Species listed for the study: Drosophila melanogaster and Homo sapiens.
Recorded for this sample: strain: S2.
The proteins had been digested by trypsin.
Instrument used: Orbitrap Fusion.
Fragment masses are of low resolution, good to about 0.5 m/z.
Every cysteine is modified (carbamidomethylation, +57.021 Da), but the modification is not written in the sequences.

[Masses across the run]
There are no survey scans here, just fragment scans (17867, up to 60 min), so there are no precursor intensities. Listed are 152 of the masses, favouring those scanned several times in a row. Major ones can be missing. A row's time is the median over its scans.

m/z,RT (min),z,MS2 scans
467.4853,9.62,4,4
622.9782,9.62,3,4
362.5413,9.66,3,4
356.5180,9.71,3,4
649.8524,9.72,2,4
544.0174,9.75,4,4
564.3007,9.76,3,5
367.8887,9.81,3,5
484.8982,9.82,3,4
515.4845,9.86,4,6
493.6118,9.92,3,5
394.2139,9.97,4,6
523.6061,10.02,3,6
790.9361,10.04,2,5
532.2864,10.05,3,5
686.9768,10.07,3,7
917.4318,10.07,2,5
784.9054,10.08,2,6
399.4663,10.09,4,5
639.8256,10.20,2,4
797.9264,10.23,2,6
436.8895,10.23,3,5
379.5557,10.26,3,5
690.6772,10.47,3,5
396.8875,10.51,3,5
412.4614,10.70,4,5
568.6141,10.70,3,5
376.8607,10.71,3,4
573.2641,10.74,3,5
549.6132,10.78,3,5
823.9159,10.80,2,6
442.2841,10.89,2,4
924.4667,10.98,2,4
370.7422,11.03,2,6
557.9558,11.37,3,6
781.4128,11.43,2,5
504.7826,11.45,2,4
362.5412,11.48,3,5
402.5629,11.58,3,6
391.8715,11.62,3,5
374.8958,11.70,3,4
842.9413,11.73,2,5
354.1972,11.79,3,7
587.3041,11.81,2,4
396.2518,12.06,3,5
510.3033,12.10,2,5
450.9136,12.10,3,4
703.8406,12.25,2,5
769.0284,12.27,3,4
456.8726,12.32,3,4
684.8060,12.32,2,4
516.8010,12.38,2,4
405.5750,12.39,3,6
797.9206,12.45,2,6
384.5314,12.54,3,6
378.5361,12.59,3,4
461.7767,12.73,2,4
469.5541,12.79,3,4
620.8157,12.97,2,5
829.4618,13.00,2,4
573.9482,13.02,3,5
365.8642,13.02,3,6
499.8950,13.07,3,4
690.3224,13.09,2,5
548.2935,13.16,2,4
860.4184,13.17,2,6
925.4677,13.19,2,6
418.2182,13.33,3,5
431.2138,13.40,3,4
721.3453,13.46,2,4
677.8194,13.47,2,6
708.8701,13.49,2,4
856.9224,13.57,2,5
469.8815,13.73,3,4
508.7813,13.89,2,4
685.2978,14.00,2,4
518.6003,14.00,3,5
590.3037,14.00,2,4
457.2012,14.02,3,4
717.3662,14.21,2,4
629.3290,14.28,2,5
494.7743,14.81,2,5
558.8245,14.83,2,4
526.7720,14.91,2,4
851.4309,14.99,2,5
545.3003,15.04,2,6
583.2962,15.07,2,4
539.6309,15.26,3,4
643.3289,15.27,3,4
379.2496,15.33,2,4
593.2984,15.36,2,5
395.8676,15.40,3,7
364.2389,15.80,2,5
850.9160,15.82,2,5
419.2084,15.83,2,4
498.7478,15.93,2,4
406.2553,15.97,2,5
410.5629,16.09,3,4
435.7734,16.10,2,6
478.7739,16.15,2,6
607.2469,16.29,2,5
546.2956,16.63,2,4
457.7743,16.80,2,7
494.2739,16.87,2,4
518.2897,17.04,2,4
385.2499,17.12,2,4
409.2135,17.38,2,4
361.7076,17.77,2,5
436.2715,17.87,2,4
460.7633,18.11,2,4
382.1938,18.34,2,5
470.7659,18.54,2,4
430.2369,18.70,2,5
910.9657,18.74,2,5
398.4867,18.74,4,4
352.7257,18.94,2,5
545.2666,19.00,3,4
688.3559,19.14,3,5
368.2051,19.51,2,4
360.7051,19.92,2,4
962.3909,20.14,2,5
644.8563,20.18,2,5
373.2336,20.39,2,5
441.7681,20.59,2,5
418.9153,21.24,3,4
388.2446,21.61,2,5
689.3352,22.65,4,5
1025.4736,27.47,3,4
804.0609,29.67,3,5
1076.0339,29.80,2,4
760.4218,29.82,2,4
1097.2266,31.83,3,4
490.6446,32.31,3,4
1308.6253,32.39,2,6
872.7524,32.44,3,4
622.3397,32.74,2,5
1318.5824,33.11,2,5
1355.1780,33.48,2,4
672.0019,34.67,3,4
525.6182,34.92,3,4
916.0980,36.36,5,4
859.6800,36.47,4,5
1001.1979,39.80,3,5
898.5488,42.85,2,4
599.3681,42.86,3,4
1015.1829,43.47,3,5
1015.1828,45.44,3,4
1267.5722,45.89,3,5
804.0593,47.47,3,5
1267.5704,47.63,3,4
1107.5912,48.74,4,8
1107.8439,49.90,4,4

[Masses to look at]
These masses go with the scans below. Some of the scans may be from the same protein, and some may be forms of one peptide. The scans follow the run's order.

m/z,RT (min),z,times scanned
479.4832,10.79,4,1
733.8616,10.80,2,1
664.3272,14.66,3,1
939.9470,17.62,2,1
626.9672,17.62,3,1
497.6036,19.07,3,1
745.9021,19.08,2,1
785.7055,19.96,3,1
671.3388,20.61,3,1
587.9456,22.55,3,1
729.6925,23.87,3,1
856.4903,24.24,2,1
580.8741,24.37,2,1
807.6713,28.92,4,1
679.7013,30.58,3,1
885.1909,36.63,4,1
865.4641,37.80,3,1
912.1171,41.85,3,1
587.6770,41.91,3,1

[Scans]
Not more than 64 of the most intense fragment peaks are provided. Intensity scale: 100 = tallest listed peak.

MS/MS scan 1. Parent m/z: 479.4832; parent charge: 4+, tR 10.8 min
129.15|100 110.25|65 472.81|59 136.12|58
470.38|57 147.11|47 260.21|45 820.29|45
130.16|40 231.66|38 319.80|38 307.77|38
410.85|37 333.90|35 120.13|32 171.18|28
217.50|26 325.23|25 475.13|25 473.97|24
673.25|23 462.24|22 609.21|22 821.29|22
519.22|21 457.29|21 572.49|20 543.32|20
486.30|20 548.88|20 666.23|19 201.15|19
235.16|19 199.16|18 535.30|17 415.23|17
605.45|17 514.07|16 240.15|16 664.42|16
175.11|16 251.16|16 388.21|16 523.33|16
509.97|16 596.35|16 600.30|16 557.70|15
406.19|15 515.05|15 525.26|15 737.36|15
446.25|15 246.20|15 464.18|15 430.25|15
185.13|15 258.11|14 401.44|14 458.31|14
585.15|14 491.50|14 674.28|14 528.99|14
Labelled peaks: y1 = 147.11, y3 = 388.21, y4 = 525.26, y8^2 = 486.30, b3 = 325.23, b4 = 462.24, b4^2 = 231.66, b5 = 519.22, b5^2 = 260.21, b6 = 666.23, b6^2 = 333.90, b8^2 = 472.81, b9^2 = 523.33, y2-NH3 = 258.11, a1 or y1-H2O = 129.15, precursor-H2O^4 = 475.13, H immonium = 110.25, F immonium = 120.13, Y immonium = 136.12
Candidate sequences:
#1 RPAHGFYDTSEEHLQK (99%)
Source protein: Cell division cycle 5, isoform A (Cdc5, Q9W0R0)

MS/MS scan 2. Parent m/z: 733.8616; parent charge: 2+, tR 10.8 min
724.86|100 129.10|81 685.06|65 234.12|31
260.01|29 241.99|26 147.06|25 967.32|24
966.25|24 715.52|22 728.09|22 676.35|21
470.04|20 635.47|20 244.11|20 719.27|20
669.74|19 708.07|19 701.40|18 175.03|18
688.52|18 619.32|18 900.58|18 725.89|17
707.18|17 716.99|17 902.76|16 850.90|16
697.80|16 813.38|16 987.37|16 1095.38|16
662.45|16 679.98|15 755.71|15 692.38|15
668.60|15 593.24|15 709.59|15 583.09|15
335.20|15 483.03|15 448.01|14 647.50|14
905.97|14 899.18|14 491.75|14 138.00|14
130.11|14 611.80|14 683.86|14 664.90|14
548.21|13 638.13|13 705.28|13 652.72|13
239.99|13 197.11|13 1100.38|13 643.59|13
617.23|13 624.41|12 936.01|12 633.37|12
Labelled peaks: y1 = 147.06, y2 = 234.12, y3 = 335.20, y4 = 448.01, y8 = 966.25, b3 = 260.01, y1-H2O = 129.10, y6-H2O = 705.28, b3-H2O = 241.99, precursor-H2O^2 = 724.86
Candidate sequences:
#1 STALKDQCDITSK (99%)
Source protein: FI09619p (Mad1, Q7KND8)

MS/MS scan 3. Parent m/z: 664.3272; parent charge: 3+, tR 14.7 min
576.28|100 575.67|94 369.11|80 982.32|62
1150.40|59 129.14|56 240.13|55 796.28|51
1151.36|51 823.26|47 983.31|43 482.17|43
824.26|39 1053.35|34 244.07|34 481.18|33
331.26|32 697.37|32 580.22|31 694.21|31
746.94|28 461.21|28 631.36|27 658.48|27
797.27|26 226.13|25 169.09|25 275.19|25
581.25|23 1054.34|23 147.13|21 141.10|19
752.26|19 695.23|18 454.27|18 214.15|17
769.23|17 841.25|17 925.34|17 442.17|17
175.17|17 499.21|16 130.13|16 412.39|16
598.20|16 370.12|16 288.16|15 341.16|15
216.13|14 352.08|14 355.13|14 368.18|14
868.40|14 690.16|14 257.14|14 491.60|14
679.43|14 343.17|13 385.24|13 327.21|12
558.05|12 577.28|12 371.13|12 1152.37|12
Labelled peaks: y2 = 275.19, y4 = 461.21, y5 = 576.28, y7 = 796.28, y8 = 925.34, y9 = 982.32, y9^2 = 491.60, y10 = 1053.35, y11 = 1150.40, y11^2 = 575.67, y13^2 = 697.37, y14^2 = 746.94, y16^2 = 868.40, b4 = 499.21, b5 = 598.20, b7 = 841.25, y12-H2O^2 = 631.36, b5-H2O = 580.22, b6-H2O = 694.21, b7-H2O = 823.26, b2 or y2-H2O = 257.14, precursor-H2O^3 = 658.48, y5 iso1 = 577.28, y7 iso1 = 797.27, y9 iso1 = 983.31, y10 iso1 = 1054.34, y11 iso1 = 1151.36
Candidate sequences:
#1 QQELVNEPAGEGYDSVKK (99%)
Source protein: FI09619p (Mad1, Q7KND8)

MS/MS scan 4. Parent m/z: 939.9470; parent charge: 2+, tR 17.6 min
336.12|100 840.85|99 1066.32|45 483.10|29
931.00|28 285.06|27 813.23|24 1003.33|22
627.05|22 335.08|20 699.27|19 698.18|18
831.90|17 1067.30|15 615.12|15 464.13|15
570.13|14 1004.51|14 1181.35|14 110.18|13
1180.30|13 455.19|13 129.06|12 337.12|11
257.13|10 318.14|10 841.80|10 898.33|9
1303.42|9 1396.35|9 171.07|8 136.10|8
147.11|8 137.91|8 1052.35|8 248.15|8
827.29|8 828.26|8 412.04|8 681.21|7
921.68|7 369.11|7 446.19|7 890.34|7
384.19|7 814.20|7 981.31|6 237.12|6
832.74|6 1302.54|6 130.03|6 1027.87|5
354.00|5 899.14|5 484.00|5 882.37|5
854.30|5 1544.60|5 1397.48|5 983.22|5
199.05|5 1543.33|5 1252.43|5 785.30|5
Labelled peaks: y1 = 147.11, y2 = 248.15, y3 = 335.08, y4 = 464.13, y5 = 627.05, y6 = 698.18, y7 = 827.29, y8 = 898.33, y10 = 1066.32, y11 = 1180.30, y13 = 1396.35, y15^2 = 840.85, y16^2 = 890.34, b2 = 199.05, b3 = 336.12, b4 = 483.10, b5 = 570.13, b6 = 699.27, b7 = 813.23, b9 = 981.31, b10 = 1052.35, b11 = 1181.35, b12 = 1252.43, b14 = 1544.60, y4-H2O = 446.19, y15-H2O^2 = 831.90, a2 = 171.07, a4 = 455.19, a7 = 785.30, a8 = 882.37, b3-H2O or y3-NH3 = 318.14, precursor-H2O^2 = 931.00, Y immonium = 136.10, b4 iso1 = 484.00, b7 iso1 = 814.20, y8 iso1 = 899.14, y10 iso1 = 1067.30
Candidate sequences:
#1 VVHFSENPAAEAYESTK (99%)
Source protein: FI09619p (Mad1, Q7KND8)

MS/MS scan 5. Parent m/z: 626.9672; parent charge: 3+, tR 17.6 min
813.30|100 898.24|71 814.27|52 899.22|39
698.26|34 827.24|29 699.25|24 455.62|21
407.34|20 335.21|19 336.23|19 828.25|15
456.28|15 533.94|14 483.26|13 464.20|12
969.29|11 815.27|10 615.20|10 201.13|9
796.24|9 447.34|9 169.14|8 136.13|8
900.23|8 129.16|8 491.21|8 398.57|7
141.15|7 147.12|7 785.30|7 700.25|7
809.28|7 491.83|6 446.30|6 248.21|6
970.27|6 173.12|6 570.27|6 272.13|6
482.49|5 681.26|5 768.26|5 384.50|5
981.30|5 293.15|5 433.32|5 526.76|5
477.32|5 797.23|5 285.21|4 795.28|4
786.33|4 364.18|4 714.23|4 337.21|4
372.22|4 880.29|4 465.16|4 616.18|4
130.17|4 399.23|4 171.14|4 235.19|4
Same neutral mass as scan 4, at another charge and at about the same time. Recurring here: that scan's b9, y1, y2, y3, y4, y6, y7 and y8.
Labelled peaks: y1 = 147.12, y2 = 248.21, y3 = 335.21, y4 = 464.20, y6 = 698.26, y7 = 827.24, y8 = 898.24, y9 = 969.29, y10^2 = 533.94, b4 = 483.26, b5 = 570.27, b7 = 813.30, b7^2 = 407.34, b8^2 = 455.62, b9 = 981.30, b9^2 = 491.21, b10^2 = 526.76, y7-H2O = 809.28, b7-H2O = 795.28, b7-NH3 = 796.24, a2 = 171.14, Y immonium = 136.13, b7-NH3 iso1 = 797.23, b7 iso1 = 814.27, y7 iso1 = 828.25, y8 iso1 = 899.22, y9 iso1 = 970.27
Candidate sequences:
#1 VVHFSENPAAEAYESTK (99%)
Source protein: FI09619p (Mad1, Q7KND8)

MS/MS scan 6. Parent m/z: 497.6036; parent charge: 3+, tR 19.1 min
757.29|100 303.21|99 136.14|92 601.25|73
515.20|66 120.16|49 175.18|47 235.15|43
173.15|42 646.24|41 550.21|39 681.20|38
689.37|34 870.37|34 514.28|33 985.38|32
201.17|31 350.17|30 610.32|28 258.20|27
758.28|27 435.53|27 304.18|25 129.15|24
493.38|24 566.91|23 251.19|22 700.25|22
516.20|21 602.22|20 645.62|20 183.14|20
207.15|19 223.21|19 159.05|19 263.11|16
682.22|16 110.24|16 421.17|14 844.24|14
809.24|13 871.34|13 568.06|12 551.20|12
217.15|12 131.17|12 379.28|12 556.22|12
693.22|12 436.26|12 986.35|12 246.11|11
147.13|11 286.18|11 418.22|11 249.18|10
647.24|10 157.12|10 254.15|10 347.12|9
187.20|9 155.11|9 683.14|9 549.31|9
Labelled peaks: y1 = 175.18, y2 = 303.21, y4 = 514.28, y5 = 601.25, y6 = 700.25, y7 = 757.29, y7^2 = 379.28, y8 = 870.37, y9 = 985.38, y9^2 = 493.38, y10^2 = 566.91, y11^2 = 610.32, y12^2 = 646.24, y13^2 = 689.37, b2 = 201.17, y1-H2O = 157.12, y2-NH3 = 286.18, b2-H2O = 183.14, a2 = 173.15, F immonium = 120.16, y5 iso1 = 602.22, y7 iso1 = 758.28, y8 iso1 = 871.34, y9 iso1 = 986.35
Candidate sequences:
#1 LSASFDLGVSPNKR (99%)
Source protein: FI09619p (Mad1, Q7KND8)

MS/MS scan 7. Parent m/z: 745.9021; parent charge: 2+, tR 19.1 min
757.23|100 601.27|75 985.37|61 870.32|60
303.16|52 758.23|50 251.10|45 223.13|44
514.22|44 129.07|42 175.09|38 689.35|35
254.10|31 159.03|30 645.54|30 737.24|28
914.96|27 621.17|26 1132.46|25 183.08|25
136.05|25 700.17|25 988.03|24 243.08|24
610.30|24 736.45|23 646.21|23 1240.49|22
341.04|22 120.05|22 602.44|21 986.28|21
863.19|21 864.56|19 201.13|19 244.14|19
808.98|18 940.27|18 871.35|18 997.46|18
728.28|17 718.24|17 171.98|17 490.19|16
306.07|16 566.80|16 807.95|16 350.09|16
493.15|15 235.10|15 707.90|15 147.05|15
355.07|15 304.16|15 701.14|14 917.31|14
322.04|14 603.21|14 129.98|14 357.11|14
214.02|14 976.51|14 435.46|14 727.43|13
The same neutral mass as scan 6, in a different charge state and at about the same time. Shared peaks include that scan's y6, y7, y8, y9, y9^2, y10^2, y11^2 and y13^2.
Labelled peaks: y1 = 175.09, y2 = 303.16, y4 = 514.22, y5 = 601.27, y6 = 700.17, y7 = 757.23, y8 = 870.32, y9 = 985.37, y9^2 = 493.15, y10 = 1132.46, y10^2 = 566.80, y11^2 = 610.30, y13^2 = 689.35, b2 = 201.13, b6 = 621.17, b2-H2O = 183.08, b3-H2O = 254.10, b4-H2O = 341.04, F immonium = 120.05, y5 iso1 = 602.44, y6 iso1 = 701.14, y7 iso1 = 758.23, y8 iso1 = 871.35, y9 iso1 = 986.28
Candidate sequences:
#1 LSASFDLGVSPNKR (99%)
Source protein: FI09619p (Mad1, Q7KND8)

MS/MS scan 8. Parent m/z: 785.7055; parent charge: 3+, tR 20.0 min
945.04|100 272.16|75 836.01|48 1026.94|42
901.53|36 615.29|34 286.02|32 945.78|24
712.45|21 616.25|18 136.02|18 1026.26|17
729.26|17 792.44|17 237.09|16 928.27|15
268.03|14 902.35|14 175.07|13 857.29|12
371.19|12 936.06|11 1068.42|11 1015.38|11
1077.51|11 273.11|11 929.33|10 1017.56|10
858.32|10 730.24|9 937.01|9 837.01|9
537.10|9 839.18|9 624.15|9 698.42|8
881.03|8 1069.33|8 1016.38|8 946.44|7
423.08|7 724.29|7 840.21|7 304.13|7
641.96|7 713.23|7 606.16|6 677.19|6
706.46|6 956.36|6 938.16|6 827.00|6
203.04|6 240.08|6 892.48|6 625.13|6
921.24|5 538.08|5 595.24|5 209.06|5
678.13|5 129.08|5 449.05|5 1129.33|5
Labelled peaks: none
Candidate sequences: none found

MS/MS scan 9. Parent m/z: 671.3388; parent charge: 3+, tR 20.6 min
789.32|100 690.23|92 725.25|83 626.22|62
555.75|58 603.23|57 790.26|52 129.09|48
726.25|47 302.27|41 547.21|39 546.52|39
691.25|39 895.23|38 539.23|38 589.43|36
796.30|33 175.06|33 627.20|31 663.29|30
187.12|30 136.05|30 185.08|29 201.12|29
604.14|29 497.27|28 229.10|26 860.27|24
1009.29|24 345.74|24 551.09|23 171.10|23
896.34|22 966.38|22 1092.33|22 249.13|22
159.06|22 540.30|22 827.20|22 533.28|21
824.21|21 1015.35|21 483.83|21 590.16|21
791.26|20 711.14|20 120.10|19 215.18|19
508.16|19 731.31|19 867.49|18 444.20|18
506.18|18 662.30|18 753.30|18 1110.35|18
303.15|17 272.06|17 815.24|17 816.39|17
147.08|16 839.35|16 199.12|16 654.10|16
Labelled peaks: y1 = 175.06, y4 = 506.18, y5 = 603.23, y5^2 = 302.27, y6 = 690.23, y6^2 = 345.74, y7 = 789.32, y13^2 = 731.31, b2 = 171.10, b5 = 551.09, b6 = 711.14, b7 = 824.21, b8 = 895.23, b9 = 1009.29, b10 = 1110.35, b10^2 = 555.75, b12^2 = 662.30, b15^2 = 827.20, y5 iso1 = 604.14, y6 iso1 = 691.25, y7 iso1 = 790.26, b8 iso1 = 896.34
Candidate sequences:
#1 VAQDHCLANTLVSPM[Oxidation]ALR (99%)
Source protein: FI09619p (Mad1, Q7KND8)

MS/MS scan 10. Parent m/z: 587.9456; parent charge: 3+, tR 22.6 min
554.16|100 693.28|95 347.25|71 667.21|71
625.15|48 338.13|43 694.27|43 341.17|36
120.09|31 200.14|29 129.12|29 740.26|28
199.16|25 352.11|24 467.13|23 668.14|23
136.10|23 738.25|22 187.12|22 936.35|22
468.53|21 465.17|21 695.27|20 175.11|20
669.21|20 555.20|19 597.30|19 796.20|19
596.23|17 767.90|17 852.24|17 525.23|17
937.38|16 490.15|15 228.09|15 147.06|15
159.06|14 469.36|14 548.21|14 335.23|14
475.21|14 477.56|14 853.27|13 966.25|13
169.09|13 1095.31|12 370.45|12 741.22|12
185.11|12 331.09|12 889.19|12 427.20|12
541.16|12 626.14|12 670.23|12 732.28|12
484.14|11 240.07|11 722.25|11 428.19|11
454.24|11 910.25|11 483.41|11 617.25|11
Labelled peaks: y1 = 175.11, y2 = 338.13, y3 = 467.13, y4 = 554.16, y5 = 667.21, y6 = 796.20, y7 = 910.25, b3 = 352.11, b4 = 465.17, b5 = 625.15, b6 = 738.25, b7 = 852.24, b8^2 = 484.14, b9 = 1095.31, b9^2 = 548.21, a2 = 187.12, Y immonium = 136.10, y4 iso1 = 555.20, b5 iso1 = 626.14, y5 iso1 = 668.14
Candidate sequences:
#1 DVHLCINNELSEYR (99%)
Source protein: FI09619p (Mad1, Q7KND8)

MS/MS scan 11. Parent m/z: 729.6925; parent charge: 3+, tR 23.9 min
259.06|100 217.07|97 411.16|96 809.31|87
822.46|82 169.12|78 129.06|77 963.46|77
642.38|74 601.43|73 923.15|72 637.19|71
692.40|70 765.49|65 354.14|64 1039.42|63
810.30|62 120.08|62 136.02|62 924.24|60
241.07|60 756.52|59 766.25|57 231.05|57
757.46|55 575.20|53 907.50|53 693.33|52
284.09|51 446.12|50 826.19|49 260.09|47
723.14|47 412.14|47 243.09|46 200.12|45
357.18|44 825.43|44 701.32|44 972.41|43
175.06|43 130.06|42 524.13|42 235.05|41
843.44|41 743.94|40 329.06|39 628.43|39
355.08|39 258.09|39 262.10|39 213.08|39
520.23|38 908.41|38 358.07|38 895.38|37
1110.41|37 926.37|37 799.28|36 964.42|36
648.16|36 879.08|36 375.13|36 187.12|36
Labelled peaks: y3 = 357.18, y7 = 825.43, y8 = 926.37, y9 = 1039.42, y9^2 = 520.23, y13^2 = 743.94, y15^2 = 843.44, y17^2 = 972.41, b6 = 701.32, b10^2 = 575.20, a2 = 217.07
Candidate sequences:
#1 IMQEAQNMMALTHTETPLK (99%)
Source protein: Cell division cycle 5, isoform A (Cdc5, Q9W0R0)

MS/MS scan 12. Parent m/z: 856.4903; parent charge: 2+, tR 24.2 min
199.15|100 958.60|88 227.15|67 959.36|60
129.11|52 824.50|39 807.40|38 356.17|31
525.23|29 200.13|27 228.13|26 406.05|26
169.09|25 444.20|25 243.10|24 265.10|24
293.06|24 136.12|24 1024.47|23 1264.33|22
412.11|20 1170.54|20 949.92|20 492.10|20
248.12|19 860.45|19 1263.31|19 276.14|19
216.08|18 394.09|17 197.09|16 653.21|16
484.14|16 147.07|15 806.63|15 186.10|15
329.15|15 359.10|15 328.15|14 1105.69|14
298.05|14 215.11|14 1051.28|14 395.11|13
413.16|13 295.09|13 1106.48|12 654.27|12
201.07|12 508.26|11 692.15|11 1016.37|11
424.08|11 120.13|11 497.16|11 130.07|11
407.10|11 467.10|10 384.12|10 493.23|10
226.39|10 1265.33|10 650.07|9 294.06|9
Labelled peaks: y1 = 147.07, y3 = 359.10, y9 = 958.60, y1-H2O = 129.11, y2-NH3 = 243.10, F immonium = 120.13
Candidate sequences:
#1 NLGKPFPLNTDVGVLK (90%)
Source protein: Coatomer subunit delta (deltaCOP, Q9W555)

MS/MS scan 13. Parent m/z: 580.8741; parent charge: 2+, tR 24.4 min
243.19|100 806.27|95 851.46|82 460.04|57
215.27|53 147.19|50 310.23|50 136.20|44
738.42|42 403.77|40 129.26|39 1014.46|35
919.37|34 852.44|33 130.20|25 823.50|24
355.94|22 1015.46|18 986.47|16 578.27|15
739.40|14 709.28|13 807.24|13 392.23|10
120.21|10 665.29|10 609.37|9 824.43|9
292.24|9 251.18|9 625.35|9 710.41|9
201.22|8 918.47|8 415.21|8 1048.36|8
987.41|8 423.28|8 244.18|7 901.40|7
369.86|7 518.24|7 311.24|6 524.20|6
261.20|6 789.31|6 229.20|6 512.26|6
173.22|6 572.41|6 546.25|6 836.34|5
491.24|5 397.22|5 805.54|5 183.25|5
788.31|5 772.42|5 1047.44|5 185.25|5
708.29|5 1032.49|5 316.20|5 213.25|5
Labelled peaks: y1 = 147.19, y2 = 310.23, y3 = 423.28, y9 = 1032.49, b7 = 738.42, b8 = 851.46, b9 = 1014.46, y2-H2O = 292.24, a2 = 229.20, a8 = 823.50, Y immonium = 136.20, b7 iso1 = 739.40, b8 iso1 = 852.44, b9 iso1 = 1015.46
Candidate sequences:
#1 KKTLVPALYK (90%)
Source protein: Hyccin 2 (HYCC2, Q8IXS8, Homo sapiens)

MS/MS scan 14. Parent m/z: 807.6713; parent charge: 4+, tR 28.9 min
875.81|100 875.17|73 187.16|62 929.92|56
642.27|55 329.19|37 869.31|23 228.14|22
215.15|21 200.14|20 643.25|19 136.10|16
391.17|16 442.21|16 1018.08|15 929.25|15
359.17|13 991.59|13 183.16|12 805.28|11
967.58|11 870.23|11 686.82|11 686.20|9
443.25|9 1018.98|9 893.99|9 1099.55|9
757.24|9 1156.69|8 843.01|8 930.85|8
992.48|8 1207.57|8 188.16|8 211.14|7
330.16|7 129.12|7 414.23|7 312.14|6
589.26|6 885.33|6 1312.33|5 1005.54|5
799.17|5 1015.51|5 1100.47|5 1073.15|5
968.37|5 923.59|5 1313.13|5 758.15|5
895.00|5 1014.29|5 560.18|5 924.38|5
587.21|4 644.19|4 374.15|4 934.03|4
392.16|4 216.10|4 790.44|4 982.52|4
Labelled peaks: y3 = 359.17, y6 = 642.27, y7 = 757.24, y12^2 = 686.82, y16^2 = 893.99, y17^2 = 967.58, y18^2 = 1018.08, y19^2 = 1099.55, y20^2 = 1156.69, y21^2 = 1207.57, y21^3 = 805.28, y22^3 = 843.01, y23^2 = 1312.33, y23^3 = 875.17, y24^3 = 929.92, b2 = 215.15, b3 = 329.19, b4 = 442.21, b16^2 = 929.25, b3-NH3 = 312.14, b5-H2O = 587.21, a2 = 187.16, a4 = 414.23, Y immonium = 136.10, y6 iso1 = 643.25, y7 iso1 = 758.15
Candidate sequences:
#1 TINLYPLTNYTFGTKEPLFEKDPSVPSR (99%)
Source protein: Cleavage and polyadenylation specificity factor subunit 5 (Cpsf5, Q0E8G6)

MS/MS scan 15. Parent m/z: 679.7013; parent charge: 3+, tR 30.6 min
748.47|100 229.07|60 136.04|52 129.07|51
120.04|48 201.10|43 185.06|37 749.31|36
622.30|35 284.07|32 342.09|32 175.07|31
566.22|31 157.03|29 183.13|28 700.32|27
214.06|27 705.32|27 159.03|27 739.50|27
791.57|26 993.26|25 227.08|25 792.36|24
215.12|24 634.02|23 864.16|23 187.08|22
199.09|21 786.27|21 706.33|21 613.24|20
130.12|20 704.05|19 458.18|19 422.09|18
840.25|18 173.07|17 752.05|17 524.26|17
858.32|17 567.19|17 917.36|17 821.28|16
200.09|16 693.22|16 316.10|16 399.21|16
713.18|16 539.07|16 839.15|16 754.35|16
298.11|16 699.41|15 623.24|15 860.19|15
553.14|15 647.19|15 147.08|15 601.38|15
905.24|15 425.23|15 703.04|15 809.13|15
Labelled peaks: y1 = 147.08, y2 = 284.07, y3^2 = 199.09, y12^2 = 700.32, y13^2 = 748.47, y15^3 = 566.22, y16^2 = 905.24, b2 = 229.07, b3 = 342.09, y1-H2O = 129.07, b5-H2O = 524.26, a2 = 201.10, Y immonium = 136.04
Candidate sequences:
#1 VEIISPPLEDDLGYVLHK (90%)
Source protein: Big bang, isoform C (bbg, Q9VUE8)

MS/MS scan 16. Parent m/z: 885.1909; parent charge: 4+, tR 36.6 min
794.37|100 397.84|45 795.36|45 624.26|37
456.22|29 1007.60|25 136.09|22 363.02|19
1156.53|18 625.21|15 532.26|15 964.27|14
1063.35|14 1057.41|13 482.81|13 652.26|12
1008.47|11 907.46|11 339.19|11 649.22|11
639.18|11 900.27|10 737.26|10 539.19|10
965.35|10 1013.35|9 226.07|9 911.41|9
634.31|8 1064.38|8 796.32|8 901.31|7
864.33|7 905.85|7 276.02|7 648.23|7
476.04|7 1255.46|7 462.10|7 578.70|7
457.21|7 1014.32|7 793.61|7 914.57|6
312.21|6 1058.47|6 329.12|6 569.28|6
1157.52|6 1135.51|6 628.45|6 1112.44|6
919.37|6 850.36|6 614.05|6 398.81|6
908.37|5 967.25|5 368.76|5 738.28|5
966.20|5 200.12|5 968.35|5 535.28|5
Labelled peaks: y5 = 624.26, y6 = 737.26, y7 = 900.27, y8 = 1013.35, y14^2 = 850.36, y15^2 = 914.57, y16^2 = 1007.60, y17^2 = 1057.41, y19^2 = 1156.53, b6 = 639.18, b9 = 964.27, b9^2 = 482.81, b10 = 1063.35, b10^2 = 532.26, b12^2 or y11^2 = 649.22, b16-NH3^2 or b16-H2O^2 = 911.41, Y immonium = 136.09, y5 iso1 = 625.21, y6 iso1 = 738.28, y7 iso1 = 901.31, b9 iso1 = 965.35, y8 iso1 = 1014.32
Candidate sequences:
#1 MAHGELPLDVYAQVWQECLGQVLYLPSQHR (99%)
Source protein: Cell division cycle 5, isoform A (Cdc5, Q9W0R0)

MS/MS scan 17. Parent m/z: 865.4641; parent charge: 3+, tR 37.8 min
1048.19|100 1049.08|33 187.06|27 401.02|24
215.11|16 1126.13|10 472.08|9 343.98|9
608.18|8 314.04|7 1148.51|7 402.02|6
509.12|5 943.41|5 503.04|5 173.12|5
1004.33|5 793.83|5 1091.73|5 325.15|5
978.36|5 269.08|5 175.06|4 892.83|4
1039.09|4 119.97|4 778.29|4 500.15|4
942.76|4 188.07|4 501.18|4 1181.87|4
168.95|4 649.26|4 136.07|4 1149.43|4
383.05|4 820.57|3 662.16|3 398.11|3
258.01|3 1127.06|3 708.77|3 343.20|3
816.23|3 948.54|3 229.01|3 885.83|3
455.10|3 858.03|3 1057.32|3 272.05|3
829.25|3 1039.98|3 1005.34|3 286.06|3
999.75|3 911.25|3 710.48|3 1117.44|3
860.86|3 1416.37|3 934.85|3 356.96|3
Labelled peaks: y1 = 175.06, y4 = 503.04, y6 = 778.29, y8 = 978.36, y10 = 1148.51, y12^2 = 708.77, y14^2 = 793.83, y15^2 = 829.25, y16^2 = 885.83, y19^2 = 1048.19, y21^2 = 1126.13, b2 = 215.11, b3 = 343.98, b4 = 401.02, b5 = 500.15, y2-H2O = 258.01, b4-H2O = 383.05, a2 = 187.06, a5 = 472.08, F immonium = 119.97, b4 iso1 = 402.02, y10 iso1 = 1149.43
Candidate sequences:
#1 DVEGVPLNLAVAHMGITVFQNITR (99%)
Source protein: Moesin/ezrin/radixin homolog 1 (Cdep, A8JQT5)

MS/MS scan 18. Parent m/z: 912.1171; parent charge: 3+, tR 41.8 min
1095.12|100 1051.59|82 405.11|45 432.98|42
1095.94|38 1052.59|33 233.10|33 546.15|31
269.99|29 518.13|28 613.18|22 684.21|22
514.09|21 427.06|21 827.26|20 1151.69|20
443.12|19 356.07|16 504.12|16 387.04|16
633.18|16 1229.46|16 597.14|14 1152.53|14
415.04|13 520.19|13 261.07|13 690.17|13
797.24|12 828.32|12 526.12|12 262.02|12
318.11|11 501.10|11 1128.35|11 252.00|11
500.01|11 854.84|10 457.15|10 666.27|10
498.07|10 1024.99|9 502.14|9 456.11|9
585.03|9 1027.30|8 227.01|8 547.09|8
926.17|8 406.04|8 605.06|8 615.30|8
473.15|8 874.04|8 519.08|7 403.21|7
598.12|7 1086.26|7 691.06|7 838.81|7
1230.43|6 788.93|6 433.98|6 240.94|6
Labelled peaks: y2 = 262.02, y4 = 504.12, y5 = 690.17, y6 = 827.26, y8 = 1027.30, y9 = 1128.35, y13^2 = 788.93, y14^2 = 838.81, y18^2 = 1051.59, y19^2 = 1095.12, y20^2 = 1151.69, b3 = 269.99, b4 = 432.98, b5 = 546.15, b6 = 633.18, b3-H2O = 252.00, b4-H2O = 415.04, a5 = 518.13, b16^2 or y22^3 = 854.84, y10 or b12 = 1229.46, b4 iso1 = 433.98, b5 iso1 = 547.09, y5 iso1 = 691.06, y6 iso1 = 828.32
Candidate sequences:
#1 DGPYISPEEAVAIYTTTVHWLESR (99%)
Source protein: Pre-mRNA-processing-splicing factor 8 (Prp8, A1Z8U0)

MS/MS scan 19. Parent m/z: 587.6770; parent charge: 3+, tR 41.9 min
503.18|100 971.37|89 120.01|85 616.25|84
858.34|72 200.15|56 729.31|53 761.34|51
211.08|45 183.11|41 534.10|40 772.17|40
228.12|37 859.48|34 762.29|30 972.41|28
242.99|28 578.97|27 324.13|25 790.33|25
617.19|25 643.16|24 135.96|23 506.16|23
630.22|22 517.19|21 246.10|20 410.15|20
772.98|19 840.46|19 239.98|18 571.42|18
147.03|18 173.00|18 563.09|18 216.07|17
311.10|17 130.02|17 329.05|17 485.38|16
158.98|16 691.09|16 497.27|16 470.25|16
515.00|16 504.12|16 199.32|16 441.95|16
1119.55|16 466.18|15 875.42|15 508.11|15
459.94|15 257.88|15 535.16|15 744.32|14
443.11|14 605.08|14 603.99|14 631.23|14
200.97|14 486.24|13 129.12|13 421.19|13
Labelled peaks: y1 = 147.03, y2 = 246.10, y3^2 = 173.00, y5 = 503.18, y6 = 616.25, y7 = 729.31, y8 = 858.34, y9 = 971.37, b3 = 329.05, b5 = 515.00, b6 = 643.16, b7 = 790.33, b11^2 = 630.22, b3-H2O = 311.10, b4-H2O = 410.15, b7-H2O = 772.17, b2 or y2-H2O = 228.12, F immonium = 120.01, y5 iso1 = 504.12, y6 iso1 = 617.19, b7-H2O iso1 = 772.98, y8 iso1 = 859.48, y9 iso1 = 972.41
Candidate sequences:
#1 NLTVSQFLEILGTVVK (99%)
Source protein: Deterin (Det, Q9VEM2)

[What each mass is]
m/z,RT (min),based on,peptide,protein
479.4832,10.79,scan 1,RPAHGFYDTSEEHLQK,Cdc5
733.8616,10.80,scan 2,STALKDQCDITSK,Mad1
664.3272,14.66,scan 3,QQELVNEPAGEGYDSVKK,Mad1
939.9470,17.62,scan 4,VVHFSENPAAEAYESTK,Mad1
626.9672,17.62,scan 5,VVHFSENPAAEAYESTK,Mad1
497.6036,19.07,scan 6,LSASFDLGVSPNKR,Mad1
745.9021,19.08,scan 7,LSASFDLGVSPNKR,Mad1
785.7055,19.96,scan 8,no label,-
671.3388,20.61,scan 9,VAQDHCLANTLVSPM[Oxidation]ALR,Mad1
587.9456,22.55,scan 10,DVHLCINNELSEYR,Mad1
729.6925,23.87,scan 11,IMQEAQNMMALTHTETPLK,Cdc5
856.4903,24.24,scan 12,NLGKPFPLNTDVGVLK,deltaCOP
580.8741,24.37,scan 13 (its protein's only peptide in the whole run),KKTLVPALYK,HYCC2 (rests on one peptide)
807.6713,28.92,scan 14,TINLYPLTNYTFGTKEPLFEKDPSVPSR,Cpsf5
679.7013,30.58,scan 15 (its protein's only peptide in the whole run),VEIISPPLEDDLGYVLHK,bbg (rests on one peptide)
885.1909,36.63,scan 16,MAHGELPLDVYAQVWQECLGQVLYLPSQHR,Cdc5
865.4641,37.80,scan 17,DVEGVPLNLAVAHMGITVFQNITR,Cdep
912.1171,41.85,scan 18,DGPYISPEEAVAIYTTTVHWLESR,Prp8
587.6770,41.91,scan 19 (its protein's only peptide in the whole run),NLTVSQFLEILGTVVK,Det (rests on one peptide)

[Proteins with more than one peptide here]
- Scans 1, 11 and 16: 3 peptides of Cell division cycle 5, isoform A (Cdc5, Q9W0R0). These scans cover residues 218-233, 355-373 and 640-669 of its 814 residues.
- Scans 2, 3, 4, 5, 6, 7, 9 and 10: 6 peptides of FI09619p (Mad1, Q7KND8). These scans cover residues 32-45, 115-127, 184-197, 347-364, 497-514 and 553-569 of its 730 residues.